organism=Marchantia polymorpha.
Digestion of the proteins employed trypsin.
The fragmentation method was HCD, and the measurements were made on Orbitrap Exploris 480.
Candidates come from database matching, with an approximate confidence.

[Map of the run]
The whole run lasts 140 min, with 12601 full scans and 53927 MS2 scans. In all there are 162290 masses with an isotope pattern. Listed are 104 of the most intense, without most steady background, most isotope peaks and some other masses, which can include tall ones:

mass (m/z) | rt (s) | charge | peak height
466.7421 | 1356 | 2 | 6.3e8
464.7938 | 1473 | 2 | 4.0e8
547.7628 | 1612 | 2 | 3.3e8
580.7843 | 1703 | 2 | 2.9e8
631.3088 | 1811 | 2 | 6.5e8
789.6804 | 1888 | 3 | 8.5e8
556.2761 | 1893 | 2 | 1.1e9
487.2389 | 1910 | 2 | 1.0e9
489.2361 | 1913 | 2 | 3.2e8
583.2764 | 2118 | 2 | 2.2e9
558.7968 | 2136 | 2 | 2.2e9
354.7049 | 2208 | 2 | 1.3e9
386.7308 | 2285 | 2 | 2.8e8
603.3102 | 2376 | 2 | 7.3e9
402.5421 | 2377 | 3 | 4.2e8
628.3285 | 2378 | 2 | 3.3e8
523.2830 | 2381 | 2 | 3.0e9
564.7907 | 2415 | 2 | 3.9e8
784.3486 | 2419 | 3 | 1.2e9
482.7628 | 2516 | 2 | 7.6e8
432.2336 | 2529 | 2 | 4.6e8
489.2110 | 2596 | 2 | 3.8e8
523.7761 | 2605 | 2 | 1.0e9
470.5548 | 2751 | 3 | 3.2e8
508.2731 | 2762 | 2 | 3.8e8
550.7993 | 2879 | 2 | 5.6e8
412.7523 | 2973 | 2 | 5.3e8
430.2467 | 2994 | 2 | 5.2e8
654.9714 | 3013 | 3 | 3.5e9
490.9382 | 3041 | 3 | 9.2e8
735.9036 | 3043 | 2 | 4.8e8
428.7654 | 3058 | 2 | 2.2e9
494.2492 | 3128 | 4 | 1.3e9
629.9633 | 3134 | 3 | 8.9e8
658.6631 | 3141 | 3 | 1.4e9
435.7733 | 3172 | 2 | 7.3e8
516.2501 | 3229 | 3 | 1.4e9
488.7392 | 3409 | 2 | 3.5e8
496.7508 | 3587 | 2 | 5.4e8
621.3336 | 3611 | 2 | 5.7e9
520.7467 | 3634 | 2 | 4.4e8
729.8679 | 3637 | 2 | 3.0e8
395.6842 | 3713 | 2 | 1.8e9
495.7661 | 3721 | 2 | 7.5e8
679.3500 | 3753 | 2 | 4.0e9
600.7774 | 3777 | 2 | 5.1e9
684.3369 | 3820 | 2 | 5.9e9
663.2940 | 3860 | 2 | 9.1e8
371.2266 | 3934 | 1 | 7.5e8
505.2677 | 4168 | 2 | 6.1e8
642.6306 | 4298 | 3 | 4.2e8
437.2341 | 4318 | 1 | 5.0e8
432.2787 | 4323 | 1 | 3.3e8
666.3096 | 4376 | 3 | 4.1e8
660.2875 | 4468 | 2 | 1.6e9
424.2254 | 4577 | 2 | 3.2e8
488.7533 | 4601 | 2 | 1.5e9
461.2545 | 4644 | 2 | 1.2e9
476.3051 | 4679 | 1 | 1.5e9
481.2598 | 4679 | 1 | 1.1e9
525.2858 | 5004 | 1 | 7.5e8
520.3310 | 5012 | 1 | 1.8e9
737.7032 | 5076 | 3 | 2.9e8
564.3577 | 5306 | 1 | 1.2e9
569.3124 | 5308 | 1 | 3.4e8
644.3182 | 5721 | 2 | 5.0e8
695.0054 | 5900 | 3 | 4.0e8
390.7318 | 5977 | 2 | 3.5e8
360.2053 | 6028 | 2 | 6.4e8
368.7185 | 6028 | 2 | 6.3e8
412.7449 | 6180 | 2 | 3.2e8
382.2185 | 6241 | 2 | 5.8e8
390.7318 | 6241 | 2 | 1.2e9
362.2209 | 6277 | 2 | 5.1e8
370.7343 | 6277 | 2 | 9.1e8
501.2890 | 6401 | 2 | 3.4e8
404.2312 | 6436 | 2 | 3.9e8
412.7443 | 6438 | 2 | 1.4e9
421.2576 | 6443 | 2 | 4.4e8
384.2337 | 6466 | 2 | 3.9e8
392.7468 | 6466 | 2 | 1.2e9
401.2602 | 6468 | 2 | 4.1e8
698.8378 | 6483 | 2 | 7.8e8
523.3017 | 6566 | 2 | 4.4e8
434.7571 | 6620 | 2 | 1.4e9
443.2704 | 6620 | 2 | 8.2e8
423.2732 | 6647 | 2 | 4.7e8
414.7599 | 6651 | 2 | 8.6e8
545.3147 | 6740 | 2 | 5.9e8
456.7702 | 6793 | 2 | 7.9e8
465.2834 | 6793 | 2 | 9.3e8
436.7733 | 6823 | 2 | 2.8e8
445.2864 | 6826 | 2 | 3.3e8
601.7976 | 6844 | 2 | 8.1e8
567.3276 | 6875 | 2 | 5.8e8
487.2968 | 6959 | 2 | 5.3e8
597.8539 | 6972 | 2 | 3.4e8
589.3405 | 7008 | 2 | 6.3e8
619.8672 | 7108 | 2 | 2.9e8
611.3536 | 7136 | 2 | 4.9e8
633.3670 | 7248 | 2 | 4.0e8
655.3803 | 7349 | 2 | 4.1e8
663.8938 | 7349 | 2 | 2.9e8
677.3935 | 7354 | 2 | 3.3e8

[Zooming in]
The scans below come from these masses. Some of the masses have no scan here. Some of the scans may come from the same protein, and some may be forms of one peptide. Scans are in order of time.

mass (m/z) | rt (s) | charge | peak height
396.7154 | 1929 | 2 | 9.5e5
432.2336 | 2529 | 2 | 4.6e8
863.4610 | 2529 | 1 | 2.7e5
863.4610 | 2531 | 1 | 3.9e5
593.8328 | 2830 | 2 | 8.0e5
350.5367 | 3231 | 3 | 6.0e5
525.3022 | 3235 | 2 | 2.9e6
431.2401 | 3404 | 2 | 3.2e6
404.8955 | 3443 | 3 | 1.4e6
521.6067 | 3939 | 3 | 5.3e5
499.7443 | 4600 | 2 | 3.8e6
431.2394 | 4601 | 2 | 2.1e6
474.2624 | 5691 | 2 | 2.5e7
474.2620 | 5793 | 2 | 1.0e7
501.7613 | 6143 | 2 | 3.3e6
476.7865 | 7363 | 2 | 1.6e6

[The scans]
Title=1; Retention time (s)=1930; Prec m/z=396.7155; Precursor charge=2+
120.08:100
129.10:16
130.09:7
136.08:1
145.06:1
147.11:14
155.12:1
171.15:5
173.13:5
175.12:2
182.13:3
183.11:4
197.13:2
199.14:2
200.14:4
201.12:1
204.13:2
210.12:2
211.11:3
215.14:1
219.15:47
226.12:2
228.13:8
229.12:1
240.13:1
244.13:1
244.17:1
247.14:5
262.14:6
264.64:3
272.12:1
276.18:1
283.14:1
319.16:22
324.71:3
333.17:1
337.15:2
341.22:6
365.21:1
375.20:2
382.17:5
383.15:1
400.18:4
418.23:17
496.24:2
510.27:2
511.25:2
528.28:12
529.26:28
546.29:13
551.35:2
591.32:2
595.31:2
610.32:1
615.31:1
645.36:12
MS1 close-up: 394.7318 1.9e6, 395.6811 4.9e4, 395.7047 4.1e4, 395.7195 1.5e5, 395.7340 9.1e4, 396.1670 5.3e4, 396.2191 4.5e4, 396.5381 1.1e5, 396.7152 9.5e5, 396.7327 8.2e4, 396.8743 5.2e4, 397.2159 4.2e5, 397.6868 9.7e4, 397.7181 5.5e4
Identified fragments: 120.08 [F immonium] | 129.10 [y1-H2O] | 130.09 [y1-NH3] | 147.11 [y1] | 200.14 [internal VQ-CO] | 219.15 [a2] | 228.13 [internal VQ] | 244.13 [y2-H2O] | 247.14 [b2] | 262.14 [y2] | 264.64 [y5-H2O^2] | 272.12 [internal VGD] | 319.16 [y3] | 375.20 [b3] | 400.18 [internal QVGD] | 418.23 [y4] | 528.28 [y5-H2O] | 529.26 [y5-NH3] | 546.29 [y5] | 645.36 [y6]
Candidate: FVQVGDK
Certainty: 0.99
Close rivals: n/a

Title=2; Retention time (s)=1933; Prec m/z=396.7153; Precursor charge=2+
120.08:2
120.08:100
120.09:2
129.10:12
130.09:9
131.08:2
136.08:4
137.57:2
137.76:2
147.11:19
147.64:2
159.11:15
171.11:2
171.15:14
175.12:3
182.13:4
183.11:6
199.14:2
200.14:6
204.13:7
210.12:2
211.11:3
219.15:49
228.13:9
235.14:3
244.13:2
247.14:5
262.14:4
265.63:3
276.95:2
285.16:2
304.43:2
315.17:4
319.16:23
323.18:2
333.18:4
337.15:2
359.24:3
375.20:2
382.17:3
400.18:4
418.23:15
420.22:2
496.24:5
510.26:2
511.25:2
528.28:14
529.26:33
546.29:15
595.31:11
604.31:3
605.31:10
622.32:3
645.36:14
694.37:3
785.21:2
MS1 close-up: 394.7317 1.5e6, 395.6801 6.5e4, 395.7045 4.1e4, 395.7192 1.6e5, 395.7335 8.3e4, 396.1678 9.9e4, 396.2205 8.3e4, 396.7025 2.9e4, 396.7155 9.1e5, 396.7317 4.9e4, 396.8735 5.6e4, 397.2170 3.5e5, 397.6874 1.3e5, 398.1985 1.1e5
The same precursor as scan 1 and at about the same time. The peaks in common include scan 1's b2, b3, y1, y2, y3, y4, y5 and y6.
Identified fragments: 120.08 [F immonium] | 129.10 [y1-H2O] | 130.09 [y1-NH3] | 147.11 [y1] | 200.14 [internal VQ-CO] | 219.15 [a2] | 228.13 [internal VQ] | 244.13 [y2-H2O] | 247.14 [b2] | 262.14 [y2] | 285.16 [internal QVG] | 319.16 [y3] | 323.18 [y6^2] | 375.20 [b3] | 400.18 [internal QVGD] | 418.23 [y4] | 528.28 [y5-H2O] | 529.26 [y5-NH3] | 546.29 [y5] | 645.36 [y6]
Candidate: FVQVGDK
Certainty: 0.99
Close rivals: n/a

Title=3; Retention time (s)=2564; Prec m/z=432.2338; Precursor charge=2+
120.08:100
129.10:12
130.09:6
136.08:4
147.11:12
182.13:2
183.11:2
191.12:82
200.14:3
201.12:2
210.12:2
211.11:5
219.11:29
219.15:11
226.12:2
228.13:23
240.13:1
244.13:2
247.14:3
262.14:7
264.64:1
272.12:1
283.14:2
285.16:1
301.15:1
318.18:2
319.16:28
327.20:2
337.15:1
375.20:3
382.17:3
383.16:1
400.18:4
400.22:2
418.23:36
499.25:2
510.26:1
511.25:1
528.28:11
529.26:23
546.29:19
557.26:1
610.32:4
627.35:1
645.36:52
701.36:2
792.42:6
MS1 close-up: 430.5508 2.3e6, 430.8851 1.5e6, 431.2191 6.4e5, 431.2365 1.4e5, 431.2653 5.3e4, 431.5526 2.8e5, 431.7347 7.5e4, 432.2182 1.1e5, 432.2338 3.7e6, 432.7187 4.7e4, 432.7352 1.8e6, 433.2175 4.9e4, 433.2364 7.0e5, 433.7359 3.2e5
Relative to scan 1, this peptide measures about 71.04 Da heavier. The peaks in common include that scan's y1, y2, y3, y4, y5 and y6. Shifted by that mass: scan 1's b2 to 318.18 (b3 here).
Identified fragments: 120.08 [F immonium] | 129.10 [y1-H2O] | 130.09 [y1-NH3] | 147.11 [y1] | 191.12 [a2] | 200.14 [internal VQ-CO] | 219.11 [b2] | 219.15 [internal FV-CO] | 228.13 [internal VQ] | 244.13 [y2-H2O] | 247.14 [internal FV] | 262.14 [y2] | 264.64 [y5-H2O^2] | 272.12 [internal VGD] | 285.16 [internal QVG] | 301.15 [y3-H2O] | 318.18 [b3] | 319.16 [y3] | 327.20 [internal VQV] | 375.20 [internal FVQ] | 400.18 [internal QVGD] | 400.22 [y4-H2O] | 418.23 [y4] | 528.28 [b5-NH3] | 529.26 [y5-NH3] | 546.29 [y5] | 627.35 [y6-H2O] | 645.36 [y6] | 792.42 [y7]
Candidate: AFVQVGDK
Certainty: 0.99
Close rivals: n/a

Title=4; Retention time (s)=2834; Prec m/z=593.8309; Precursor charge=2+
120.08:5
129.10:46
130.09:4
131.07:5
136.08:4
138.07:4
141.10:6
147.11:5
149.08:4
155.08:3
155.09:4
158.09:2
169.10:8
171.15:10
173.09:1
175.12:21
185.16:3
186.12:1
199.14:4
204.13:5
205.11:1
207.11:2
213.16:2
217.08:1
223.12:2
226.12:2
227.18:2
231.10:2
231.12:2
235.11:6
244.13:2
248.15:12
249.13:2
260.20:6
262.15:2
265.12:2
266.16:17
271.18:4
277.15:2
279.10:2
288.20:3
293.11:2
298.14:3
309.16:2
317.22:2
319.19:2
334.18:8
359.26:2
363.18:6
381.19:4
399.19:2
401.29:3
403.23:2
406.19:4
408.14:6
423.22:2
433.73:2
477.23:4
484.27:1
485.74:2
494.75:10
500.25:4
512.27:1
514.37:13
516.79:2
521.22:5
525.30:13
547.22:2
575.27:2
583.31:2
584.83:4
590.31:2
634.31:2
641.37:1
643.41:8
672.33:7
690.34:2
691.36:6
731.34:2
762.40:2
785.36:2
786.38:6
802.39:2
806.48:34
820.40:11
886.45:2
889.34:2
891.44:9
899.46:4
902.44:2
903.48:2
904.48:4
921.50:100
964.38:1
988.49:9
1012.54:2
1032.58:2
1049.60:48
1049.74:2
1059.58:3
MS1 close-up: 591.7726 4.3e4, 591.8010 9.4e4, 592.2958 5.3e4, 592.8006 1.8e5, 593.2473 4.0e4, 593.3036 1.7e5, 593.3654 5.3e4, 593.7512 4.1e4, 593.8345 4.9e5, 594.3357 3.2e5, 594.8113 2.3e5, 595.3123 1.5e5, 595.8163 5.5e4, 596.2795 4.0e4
Identified fragments: 136.08 [Y immonium] | 158.09 [y1-NH3] | 175.12 [y1] | 227.18 [internal II] | 244.13 [internal KD] | 248.15 [b2-H2O] | 249.13 [b2-NH3] | 265.12 [internal YE-CO] | 266.16 [b2] | 271.18 [y2-NH3] | 279.10 [internal DY] | 288.20 [y2] | 293.11 [internal YE] | 363.18 [b3-H2O] | 381.19 [b3] | 401.29 [y3] | 406.19 [internal YEI] | 408.14 [internal DYE] | 514.37 [y4] | 516.79 [y8-NH3^2] | 521.22 [internal DYEI] | 525.30 [y8^2] | 584.83 [parent-H2O^2] | 643.41 [y5] | 786.38 [b6] | 806.48 [y6] | 899.46 [b7] | 904.48 [y7-NH3] | 921.50 [y7] | 1012.54 [b8] | 1032.58 [y8-NH3] | 1049.60 [y8]
Candidate: HKDYEIIIR
Certainty: 0.99
Close rivals: n/a

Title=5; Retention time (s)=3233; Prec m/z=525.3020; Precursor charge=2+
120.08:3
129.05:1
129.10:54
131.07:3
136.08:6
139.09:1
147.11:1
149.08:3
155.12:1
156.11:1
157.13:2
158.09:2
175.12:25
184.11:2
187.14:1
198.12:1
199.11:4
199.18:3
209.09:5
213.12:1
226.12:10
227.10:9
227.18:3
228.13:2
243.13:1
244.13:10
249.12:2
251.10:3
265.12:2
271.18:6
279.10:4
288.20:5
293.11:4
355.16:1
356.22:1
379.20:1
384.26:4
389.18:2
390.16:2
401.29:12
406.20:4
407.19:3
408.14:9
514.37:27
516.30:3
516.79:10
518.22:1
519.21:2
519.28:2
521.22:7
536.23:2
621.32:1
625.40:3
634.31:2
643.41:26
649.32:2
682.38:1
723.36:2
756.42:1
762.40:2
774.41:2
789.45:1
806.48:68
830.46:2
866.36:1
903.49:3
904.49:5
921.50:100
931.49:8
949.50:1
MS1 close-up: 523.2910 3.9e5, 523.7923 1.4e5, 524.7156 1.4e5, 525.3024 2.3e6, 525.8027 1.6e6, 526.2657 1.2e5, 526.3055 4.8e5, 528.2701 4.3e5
Against scan 4, the neutral mass is about 137.06 Da lighter. The peaks in common include that scan's y1, y2, y3, y4, y5, y6 and y7. Shifted by that mass: scan 4's b3 to 244.13 (b2 here), b6 to 649.32 (b5 here), b7 to 762.40 (b6 here).
Identified fragments: 136.08 [Y immonium] | 158.09 [y1-NH3] | 175.12 [y1] | 199.18 [internal II-CO] | 226.12 [b2-H2O] | 227.10 [b2-NH3] | 227.18 [internal II] | 243.13 [internal EI] | 244.13 [b2] | 251.10 [internal DY-CO] | 265.12 [internal YE-CO] | 271.18 [y2-NH3] | 279.10 [internal DY] | 288.20 [y2] | 293.11 [internal YE] | 356.22 [internal EII] | 379.20 [a3] | 384.26 [y3-NH3] | 389.18 [b3-H2O] | 390.16 [b3-NH3] | 401.29 [y3] | 406.20 [internal YEI] | 407.19 [b3] | 408.14 [internal DYE] | 514.37 [y4] | 516.30 [parent-H2O^2] | 516.79 [parent-NH3^2] | 518.22 [b4-H2O] | 519.21 [b4-NH3] | 519.28 [internal YEII] | 521.22 [internal DYEI] | 536.23 [b4] | 621.32 [a5] | 625.40 [y5-H2O] | 643.41 [y5] | 649.32 [b5] | 762.40 [b6] | 789.45 [y6-NH3] | 806.48 [y6] | 903.49 [y7-H2O] | 921.50 [y7]
Candidate: KDYEIIIR
Certainty: 0.99
Close rivals: n/a

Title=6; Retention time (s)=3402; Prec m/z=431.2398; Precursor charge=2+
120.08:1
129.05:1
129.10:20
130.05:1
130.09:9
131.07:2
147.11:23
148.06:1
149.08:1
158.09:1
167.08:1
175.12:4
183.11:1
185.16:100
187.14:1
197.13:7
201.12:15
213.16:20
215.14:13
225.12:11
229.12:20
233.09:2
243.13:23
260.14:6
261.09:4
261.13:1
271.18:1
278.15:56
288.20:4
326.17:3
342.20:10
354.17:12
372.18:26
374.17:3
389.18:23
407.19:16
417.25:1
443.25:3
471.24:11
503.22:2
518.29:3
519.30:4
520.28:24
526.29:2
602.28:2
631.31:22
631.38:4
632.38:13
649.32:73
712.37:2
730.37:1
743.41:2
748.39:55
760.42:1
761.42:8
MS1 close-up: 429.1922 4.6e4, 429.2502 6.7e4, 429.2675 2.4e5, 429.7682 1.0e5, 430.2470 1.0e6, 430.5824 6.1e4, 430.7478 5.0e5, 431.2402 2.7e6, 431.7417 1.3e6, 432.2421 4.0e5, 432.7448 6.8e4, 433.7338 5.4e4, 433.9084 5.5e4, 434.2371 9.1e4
Identified fragments: 129.10 [y1-H2O] | 130.09 [y1-NH3] | 147.11 [y1] | 185.16 [a2] | 201.12 [internal VE-CO] | 213.16 [b2] | 215.14 [internal EL-CO] | 225.12 [internal EL-H2O] | 229.12 [internal VE] | 233.09 [internal EM-CO] | 243.13 [internal EL] | 260.14 [y2-H2O] | 261.09 [internal EM] | 261.13 [y2-NH3] | 278.15 [y2] | 342.20 [b3] | 354.17 [internal ELE-H2O] | 372.18 [internal ELE] | 374.17 [internal LEM] | 389.18 [y3-H2O] | 407.19 [y3] | 471.24 [internal VELE] | 503.22 [internal ELEM] | 520.28 [y4] | 631.31 [y5-H2O] | 649.32 [y5] | 730.37 [y6-H2O] | 748.39 [y6]
Candidate: IVELEMK
Certainty: 0.99
Close rivals: n/a

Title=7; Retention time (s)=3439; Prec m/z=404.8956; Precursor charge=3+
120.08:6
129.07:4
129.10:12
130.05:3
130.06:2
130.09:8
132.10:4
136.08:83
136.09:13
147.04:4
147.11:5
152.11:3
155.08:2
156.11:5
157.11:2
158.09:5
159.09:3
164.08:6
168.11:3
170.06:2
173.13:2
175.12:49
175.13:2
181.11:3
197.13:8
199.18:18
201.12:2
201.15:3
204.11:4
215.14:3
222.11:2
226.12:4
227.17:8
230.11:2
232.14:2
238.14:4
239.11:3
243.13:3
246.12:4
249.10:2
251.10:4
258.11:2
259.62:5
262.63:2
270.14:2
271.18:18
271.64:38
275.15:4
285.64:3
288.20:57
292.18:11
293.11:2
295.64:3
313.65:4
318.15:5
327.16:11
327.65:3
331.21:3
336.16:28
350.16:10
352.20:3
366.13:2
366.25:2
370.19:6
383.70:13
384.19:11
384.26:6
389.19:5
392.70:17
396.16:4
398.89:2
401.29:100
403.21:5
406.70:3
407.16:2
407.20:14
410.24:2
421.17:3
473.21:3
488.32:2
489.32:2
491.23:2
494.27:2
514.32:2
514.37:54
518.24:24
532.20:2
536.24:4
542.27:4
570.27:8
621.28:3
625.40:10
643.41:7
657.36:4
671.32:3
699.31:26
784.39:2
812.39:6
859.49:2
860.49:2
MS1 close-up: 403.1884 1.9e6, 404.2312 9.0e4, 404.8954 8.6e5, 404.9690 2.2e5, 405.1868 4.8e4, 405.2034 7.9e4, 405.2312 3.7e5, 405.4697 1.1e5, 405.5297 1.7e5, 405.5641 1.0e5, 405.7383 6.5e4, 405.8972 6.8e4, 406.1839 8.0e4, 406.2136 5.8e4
Compared with scan 4, this peptide measures about 26.02 Da heavier. The peaks in common include that scan's y1, y2, y3, y4 and y5. Moved by the same mass: scan 4's b2 to 292.18, b3 to 407.20, b6 to 812.39.
Identified fragments: 136.08 [Y immonium] | 136.09 [a1] | 157.11 [y1-H2O] | 158.09 [y1-NH3] | 164.08 [b1] | 175.12 [y1] | 199.18 [internal II-CO] | 201.15 [y3^2] | 204.11 [b3^2] | 215.14 [internal EI-CO] | 227.17 [internal II] | 243.13 [internal EI] | 271.18 [y2-NH3] | 275.15 [b2-NH3] | 285.64 [b4^2] | 288.20 [y2] | 292.18 [b2] | 293.11 [internal YE] | 350.16 [b5^2] | 384.26 [y3-NH3] | 389.19 [b3-H2O] | 398.89 [parent-H2O^3] | 401.29 [y3] | 406.70 [b6^2] | 407.20 [b3] | 514.37 [y4] | 542.27 [a4] | 570.27 [b4] | 625.40 [y5-H2O] | 643.41 [y5] | 671.32 [a5] | 699.31 [b5] | 784.39 [a6] | 812.39 [b6]
Candidate: [Delta:H(2)C(2)]-HKDYEIIIR
Certainty: 0.85
Close rivals: n/a

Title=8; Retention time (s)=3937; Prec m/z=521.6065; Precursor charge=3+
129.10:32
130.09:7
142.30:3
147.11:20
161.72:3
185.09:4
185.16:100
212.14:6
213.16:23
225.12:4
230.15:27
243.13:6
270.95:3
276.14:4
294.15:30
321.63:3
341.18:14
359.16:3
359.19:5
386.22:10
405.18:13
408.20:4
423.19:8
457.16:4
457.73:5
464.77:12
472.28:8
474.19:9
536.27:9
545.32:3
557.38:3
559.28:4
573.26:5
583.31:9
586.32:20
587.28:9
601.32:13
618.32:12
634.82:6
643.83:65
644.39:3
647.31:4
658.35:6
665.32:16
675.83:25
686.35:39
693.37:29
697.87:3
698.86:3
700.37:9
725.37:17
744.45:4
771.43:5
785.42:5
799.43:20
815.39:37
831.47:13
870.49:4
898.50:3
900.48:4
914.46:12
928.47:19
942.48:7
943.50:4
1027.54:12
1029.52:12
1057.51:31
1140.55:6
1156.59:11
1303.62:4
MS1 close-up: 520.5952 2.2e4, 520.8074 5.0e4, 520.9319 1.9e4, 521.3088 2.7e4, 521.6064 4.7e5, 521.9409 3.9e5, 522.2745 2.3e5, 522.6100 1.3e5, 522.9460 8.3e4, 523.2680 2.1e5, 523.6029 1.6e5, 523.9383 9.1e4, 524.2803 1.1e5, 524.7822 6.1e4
Identified fragments: 129.10 [y1-H2O] | 130.09 [y1-NH3] | 147.11 [y1] | 185.16 [a2] | 213.16 [b2] | 225.12 [internal EL-H2O] | 230.15 [y2-CH4SO] | 243.13 [internal EL] | 276.14 [y2-H2O] | 294.15 [y2] | 359.16 [internal DSR] | 359.19 [y3-CH4SO] | 405.18 [y3-H2O] | 423.19 [y3] | 472.28 [y4-CH4SO] | 474.19 [internal DSRD] | 536.27 [y4] | 586.32 [y10-CH4SO^2] | 601.32 [y5-CH4SO] | 618.32 [y10^2] | 643.83 [y11-CH4SO^2] | 647.31 [y5-H2O] | 658.35 [a6] | 665.32 [y5] | 675.83 [y11^2] | 686.35 [b6] | 693.37 [y12-CH4SO^2] | 725.37 [y12^2] | 771.43 [a7] | 799.43 [b7] | 898.50 [b8] | 1027.54 [b9]
Candidate: LVDSRDIVELEM[Oxidation]K
Certainty: 0.99
Close rivals: n/a

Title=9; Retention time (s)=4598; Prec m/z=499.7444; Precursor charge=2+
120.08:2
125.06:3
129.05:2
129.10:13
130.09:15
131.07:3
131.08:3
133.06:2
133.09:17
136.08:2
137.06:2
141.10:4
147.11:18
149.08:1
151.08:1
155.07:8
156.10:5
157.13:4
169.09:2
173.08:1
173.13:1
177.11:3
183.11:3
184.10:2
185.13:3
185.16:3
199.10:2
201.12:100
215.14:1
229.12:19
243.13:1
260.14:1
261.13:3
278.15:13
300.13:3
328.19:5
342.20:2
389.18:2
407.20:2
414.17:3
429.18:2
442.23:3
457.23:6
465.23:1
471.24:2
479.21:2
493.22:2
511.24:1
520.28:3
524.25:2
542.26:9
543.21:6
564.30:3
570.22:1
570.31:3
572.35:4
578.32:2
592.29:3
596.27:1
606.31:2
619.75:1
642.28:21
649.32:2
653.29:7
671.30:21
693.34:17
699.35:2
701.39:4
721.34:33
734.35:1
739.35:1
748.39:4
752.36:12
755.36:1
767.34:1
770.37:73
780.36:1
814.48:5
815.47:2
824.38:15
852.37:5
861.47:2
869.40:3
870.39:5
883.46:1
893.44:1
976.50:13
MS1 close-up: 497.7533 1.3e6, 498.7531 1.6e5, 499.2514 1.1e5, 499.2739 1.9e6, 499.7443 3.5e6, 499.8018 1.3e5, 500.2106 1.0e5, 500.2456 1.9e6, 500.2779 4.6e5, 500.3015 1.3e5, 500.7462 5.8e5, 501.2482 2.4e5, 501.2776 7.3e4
Identified fragments: 129.10 [y1-H2O] | 130.09 [y1-NH3] | 147.11 [y1] | 201.12 [a2] | 215.14 [internal EL-CO] | 229.12 [b2] | 243.13 [internal EL] | 260.14 [y2-H2O] | 278.15 [y2] | 328.19 [b3] | 342.20 [internal IVE] | 429.18 [y3] | 442.23 [y7^2] | 457.23 [b4] | 493.22 [internal VELE[Cation:Na]] | 524.25 [y4-H2O] | 542.26 [y4] | 570.31 [b5] | 653.29 [y5-H2O] | 671.30 [y5] | 693.34 [a6] | 721.34 [b6] | 752.36 [y6-H2O] | 770.37 [y6] | 824.38 [a7] | 852.37 [b7] | 883.46 [y7]
Candidate: DIVELEMK and a sodium ion in place of a proton (+21.982 Da), position not fixed by the fragments
Certainty: 0.90
Close rivals: n/a

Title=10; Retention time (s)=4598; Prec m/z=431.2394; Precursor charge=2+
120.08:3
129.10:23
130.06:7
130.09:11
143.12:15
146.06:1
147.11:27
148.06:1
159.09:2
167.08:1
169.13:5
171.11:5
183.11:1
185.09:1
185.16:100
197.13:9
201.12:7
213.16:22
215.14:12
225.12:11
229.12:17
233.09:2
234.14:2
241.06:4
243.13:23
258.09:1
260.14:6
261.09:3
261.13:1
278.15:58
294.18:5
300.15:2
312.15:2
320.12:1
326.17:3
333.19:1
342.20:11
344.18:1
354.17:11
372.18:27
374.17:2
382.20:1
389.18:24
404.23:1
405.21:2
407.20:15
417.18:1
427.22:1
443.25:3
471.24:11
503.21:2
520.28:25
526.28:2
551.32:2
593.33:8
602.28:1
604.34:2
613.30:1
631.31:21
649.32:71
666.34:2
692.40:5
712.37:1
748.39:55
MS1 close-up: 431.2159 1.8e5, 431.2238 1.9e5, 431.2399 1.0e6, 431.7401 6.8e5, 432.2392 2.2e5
The same precursor as scan 6, but 20 min later. Shared peaks include scan 6's b2, b3, y1, y2, y3, y4, y5 and y6.
Identified fragments: 129.10 [y1-H2O] | 130.09 [y1-NH3] | 147.11 [y1] | 185.16 [a2] | 201.12 [internal VE-CO] | 213.16 [b2] | 215.14 [internal EL-CO] | 225.12 [internal EL-H2O] | 229.12 [internal VE] | 233.09 [internal EM-CO] | 243.13 [internal EL] | 260.14 [y2-H2O] | 261.09 [internal EM] | 261.13 [y2-NH3] | 278.15 [y2] | 342.20 [b3] | 354.17 [internal ELE-H2O] | 372.18 [internal ELE] | 374.17 [internal LEM] | 389.18 [y3-H2O] | 407.20 [y3] | 471.24 [internal VELE] | 503.21 [internal ELEM] | 520.28 [y4] | 631.31 [y5-H2O] | 649.32 [y5] | 748.39 [y6]
Candidate: IVELEMK
Certainty: 0.99
Close rivals: n/a

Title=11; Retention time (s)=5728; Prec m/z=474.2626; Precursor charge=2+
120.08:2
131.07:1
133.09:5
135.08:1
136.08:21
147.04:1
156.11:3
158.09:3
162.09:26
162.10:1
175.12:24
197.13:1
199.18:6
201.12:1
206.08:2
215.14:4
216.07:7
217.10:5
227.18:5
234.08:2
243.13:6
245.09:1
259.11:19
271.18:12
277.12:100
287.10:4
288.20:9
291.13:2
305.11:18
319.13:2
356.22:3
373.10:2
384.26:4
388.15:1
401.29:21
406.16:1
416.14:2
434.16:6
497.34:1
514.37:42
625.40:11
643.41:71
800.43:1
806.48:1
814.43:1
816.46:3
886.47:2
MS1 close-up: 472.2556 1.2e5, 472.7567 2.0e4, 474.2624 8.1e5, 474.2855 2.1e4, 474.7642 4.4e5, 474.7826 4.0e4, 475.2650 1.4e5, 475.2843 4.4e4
Compared with scan 7, the neutral mass is about 265.15 Da lighter. Shared peaks include that scan's y1, y2, y3, y4 and y5. Shifted by that mass: that scan's b4 to 305.11 (b2 here), b5 to 434.16 (b3 here).
Identified fragments: 136.08 [Y immonium] | 158.09 [y1-NH3] | 175.12 [y1] | 199.18 [internal II-CO] | 215.14 [internal EI-CO] | 227.18 [internal II] | 243.13 [internal EI] | 271.18 [y2-NH3] | 277.12 [a2] | 287.10 [b2-H2O] | 288.20 [y2] | 305.11 [b2] | 356.22 [internal EII] | 384.26 [y3-NH3] | 401.29 [y3] | 406.16 [a3] | 416.14 [b3-H2O] | 434.16 [b3] | 497.34 [y4-NH3] | 514.37 [y4] | 625.40 [y5-H2O] | 643.41 [y5] | 806.48 [y6]
Candidate: [Delta:H(2)C(2)]-DYEIIIR
Certainty: 0.85
Close rivals: n/a

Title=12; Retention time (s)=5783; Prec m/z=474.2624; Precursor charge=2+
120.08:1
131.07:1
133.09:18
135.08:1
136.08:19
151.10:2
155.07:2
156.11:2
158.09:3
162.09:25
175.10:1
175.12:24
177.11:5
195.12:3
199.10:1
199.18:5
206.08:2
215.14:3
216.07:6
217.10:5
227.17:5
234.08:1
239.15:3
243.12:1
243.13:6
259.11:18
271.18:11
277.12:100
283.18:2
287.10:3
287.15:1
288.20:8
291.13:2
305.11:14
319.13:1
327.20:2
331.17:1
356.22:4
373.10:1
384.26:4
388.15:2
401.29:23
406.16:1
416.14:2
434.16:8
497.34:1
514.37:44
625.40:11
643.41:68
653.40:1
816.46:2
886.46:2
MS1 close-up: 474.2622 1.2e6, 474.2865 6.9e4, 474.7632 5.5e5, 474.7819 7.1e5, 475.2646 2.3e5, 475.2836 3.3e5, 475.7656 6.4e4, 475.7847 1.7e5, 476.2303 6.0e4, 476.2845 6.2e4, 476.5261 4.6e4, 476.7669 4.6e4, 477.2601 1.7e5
The same precursor as scan 11. Recurring here: scan 11's b2, b3, y1, y2, y3, y4 and y5.
Identified fragments: 136.08 [Y immonium] | 158.09 [y1-NH3] | 175.12 [y1] | 199.18 [internal II-CO] | 215.14 [internal EI-CO] | 227.17 [internal II] | 243.13 [internal EI] | 271.18 [y2-NH3] | 277.12 [a2] | 287.10 [b2-H2O] | 288.20 [y2] | 305.11 [b2] | 356.22 [internal EII] | 384.26 [y3-NH3] | 401.29 [y3] | 406.16 [a3] | 416.14 [b3-H2O] | 434.16 [b3] | 497.34 [y4-NH3] | 514.37 [y4] | 625.40 [y5-H2O] | 643.41 [y5]
Candidate: [Delta:H(2)C(2)]-DYEIIIR
Certainty: 0.80
Close rivals: n/a

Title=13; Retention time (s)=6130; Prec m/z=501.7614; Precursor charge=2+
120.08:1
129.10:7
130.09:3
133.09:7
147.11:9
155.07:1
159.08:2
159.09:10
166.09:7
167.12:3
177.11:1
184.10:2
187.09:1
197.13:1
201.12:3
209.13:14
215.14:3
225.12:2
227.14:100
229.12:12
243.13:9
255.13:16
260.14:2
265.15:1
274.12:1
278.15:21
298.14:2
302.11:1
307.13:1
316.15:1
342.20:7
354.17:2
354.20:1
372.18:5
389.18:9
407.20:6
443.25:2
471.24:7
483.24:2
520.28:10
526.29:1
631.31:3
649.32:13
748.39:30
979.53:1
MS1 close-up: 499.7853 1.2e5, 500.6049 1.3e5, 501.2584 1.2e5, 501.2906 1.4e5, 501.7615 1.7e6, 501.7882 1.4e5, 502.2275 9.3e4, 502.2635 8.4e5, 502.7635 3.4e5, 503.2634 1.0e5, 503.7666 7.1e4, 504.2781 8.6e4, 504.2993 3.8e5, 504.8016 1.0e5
Compared with scan 6, the neutral mass is about 141.04 Da heavier. Shared peaks include that scan's y1, y2, y3, y4, y5 and y6. Shifted by that mass: that scan's b2 to 354.20 (b3 here), b3 to 483.24 (b4 here).
Identified fragments: 129.10 [y1-H2O] | 130.09 [y1-NH3] | 147.11 [y1] | 201.12 [internal VE-CO] | 215.14 [internal EL-CO] | 225.12 [internal EL-H2O] | 227.14 [a2] | 229.12 [internal VE] | 243.13 [internal EL] | 255.13 [b2] | 260.14 [y2-H2O] | 278.15 [y2] | 342.20 [internal IVE] | 354.17 [internal ELE-H2O] | 354.20 [b3] | 372.18 [internal ELE] | 389.18 [y3-H2O] | 407.20 [y3] | 471.24 [internal VELE] | 483.24 [b4] | 520.28 [y4] | 631.31 [y5-H2O] | 649.32 [y5] | 748.39 [y6]
Candidate: [Delta:H(2)C(2)]-DIVELEMK
Certainty: 0.85
Close rivals: n/a

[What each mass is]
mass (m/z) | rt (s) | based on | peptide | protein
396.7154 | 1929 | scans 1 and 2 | FVQVGDK | Biotin carboxyl carrier protein of acetyl-CoA carboxylase (A0A176VKB0)
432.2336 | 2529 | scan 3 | AFVQVGDK | Biotin carboxyl carrier protein of acetyl-CoA carboxylase (A0A176VKB0)
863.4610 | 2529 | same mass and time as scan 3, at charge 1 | AFVQVGDK | Biotin carboxyl carrier protein of acetyl-CoA carboxylase (A0A176VKB0)
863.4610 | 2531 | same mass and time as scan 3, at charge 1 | AFVQVGDK | Biotin carboxyl carrier protein of acetyl-CoA carboxylase (A0A176VKB0)
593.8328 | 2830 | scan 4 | HKDYEIIIR | Biotin carboxyl carrier protein of acetyl-CoA carboxylase (A0A176VKB0)
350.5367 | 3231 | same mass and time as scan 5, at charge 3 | KDYEIIIR | Biotin carboxyl carrier protein of acetyl-CoA carboxylase (A0A176VKB0)
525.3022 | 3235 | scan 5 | KDYEIIIR | Biotin carboxyl carrier protein of acetyl-CoA carboxylase (A0A176VKB0)
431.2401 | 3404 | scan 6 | IVELEMK | Biotin carboxyl carrier protein of acetyl-CoA carboxylase (A0A176VKB0)
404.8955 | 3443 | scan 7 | [Delta:H(2)C(2)]-HKDYEIIIR | Biotin carboxyl carrier protein of acetyl-CoA carboxylase (A0A176VKB0)
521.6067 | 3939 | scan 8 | LVDSRDIVELEM[Oxidation]K | Biotin carboxyl carrier protein of acetyl-CoA carboxylase (A0A176VKB0)
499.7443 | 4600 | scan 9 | DIVELEMK with a sodium ion in place of a proton (+21.982 Da); the site is not settled | Biotin carboxyl carrier protein of acetyl-CoA carboxylase (A0A176VKB0)
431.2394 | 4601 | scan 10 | IVELEMK | Biotin carboxyl carrier protein of acetyl-CoA carboxylase (A0A176VKB0)
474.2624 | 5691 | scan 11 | [Delta:H(2)C(2)]-DYEIIIR | Biotin carboxyl carrier protein of acetyl-CoA carboxylase (A0A176VKB0)
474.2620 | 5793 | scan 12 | [Delta:H(2)C(2)]-DYEIIIR (uncertain) | Biotin carboxyl carrier protein of acetyl-CoA carboxylase (A0A176VKB0), if the peptide is right
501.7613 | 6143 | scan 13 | [Delta:H(2)C(2)]-DIVELEMK | Biotin carboxyl carrier protein of acetyl-CoA carboxylase (A0A176VKB0)
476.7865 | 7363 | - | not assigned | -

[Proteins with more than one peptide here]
- Scans 1, 2, 3, 4, 5, 6, 7, 8, 9, 10, 11 and 13: 8 peptides of Biotin carboxyl carrier protein of acetyl-CoA carboxylase (AXG93_3932s1090, A0A176VKB0). These scans cover residues 112-133 and 219-226 of its 275 residues. Scan 12 may belong here too.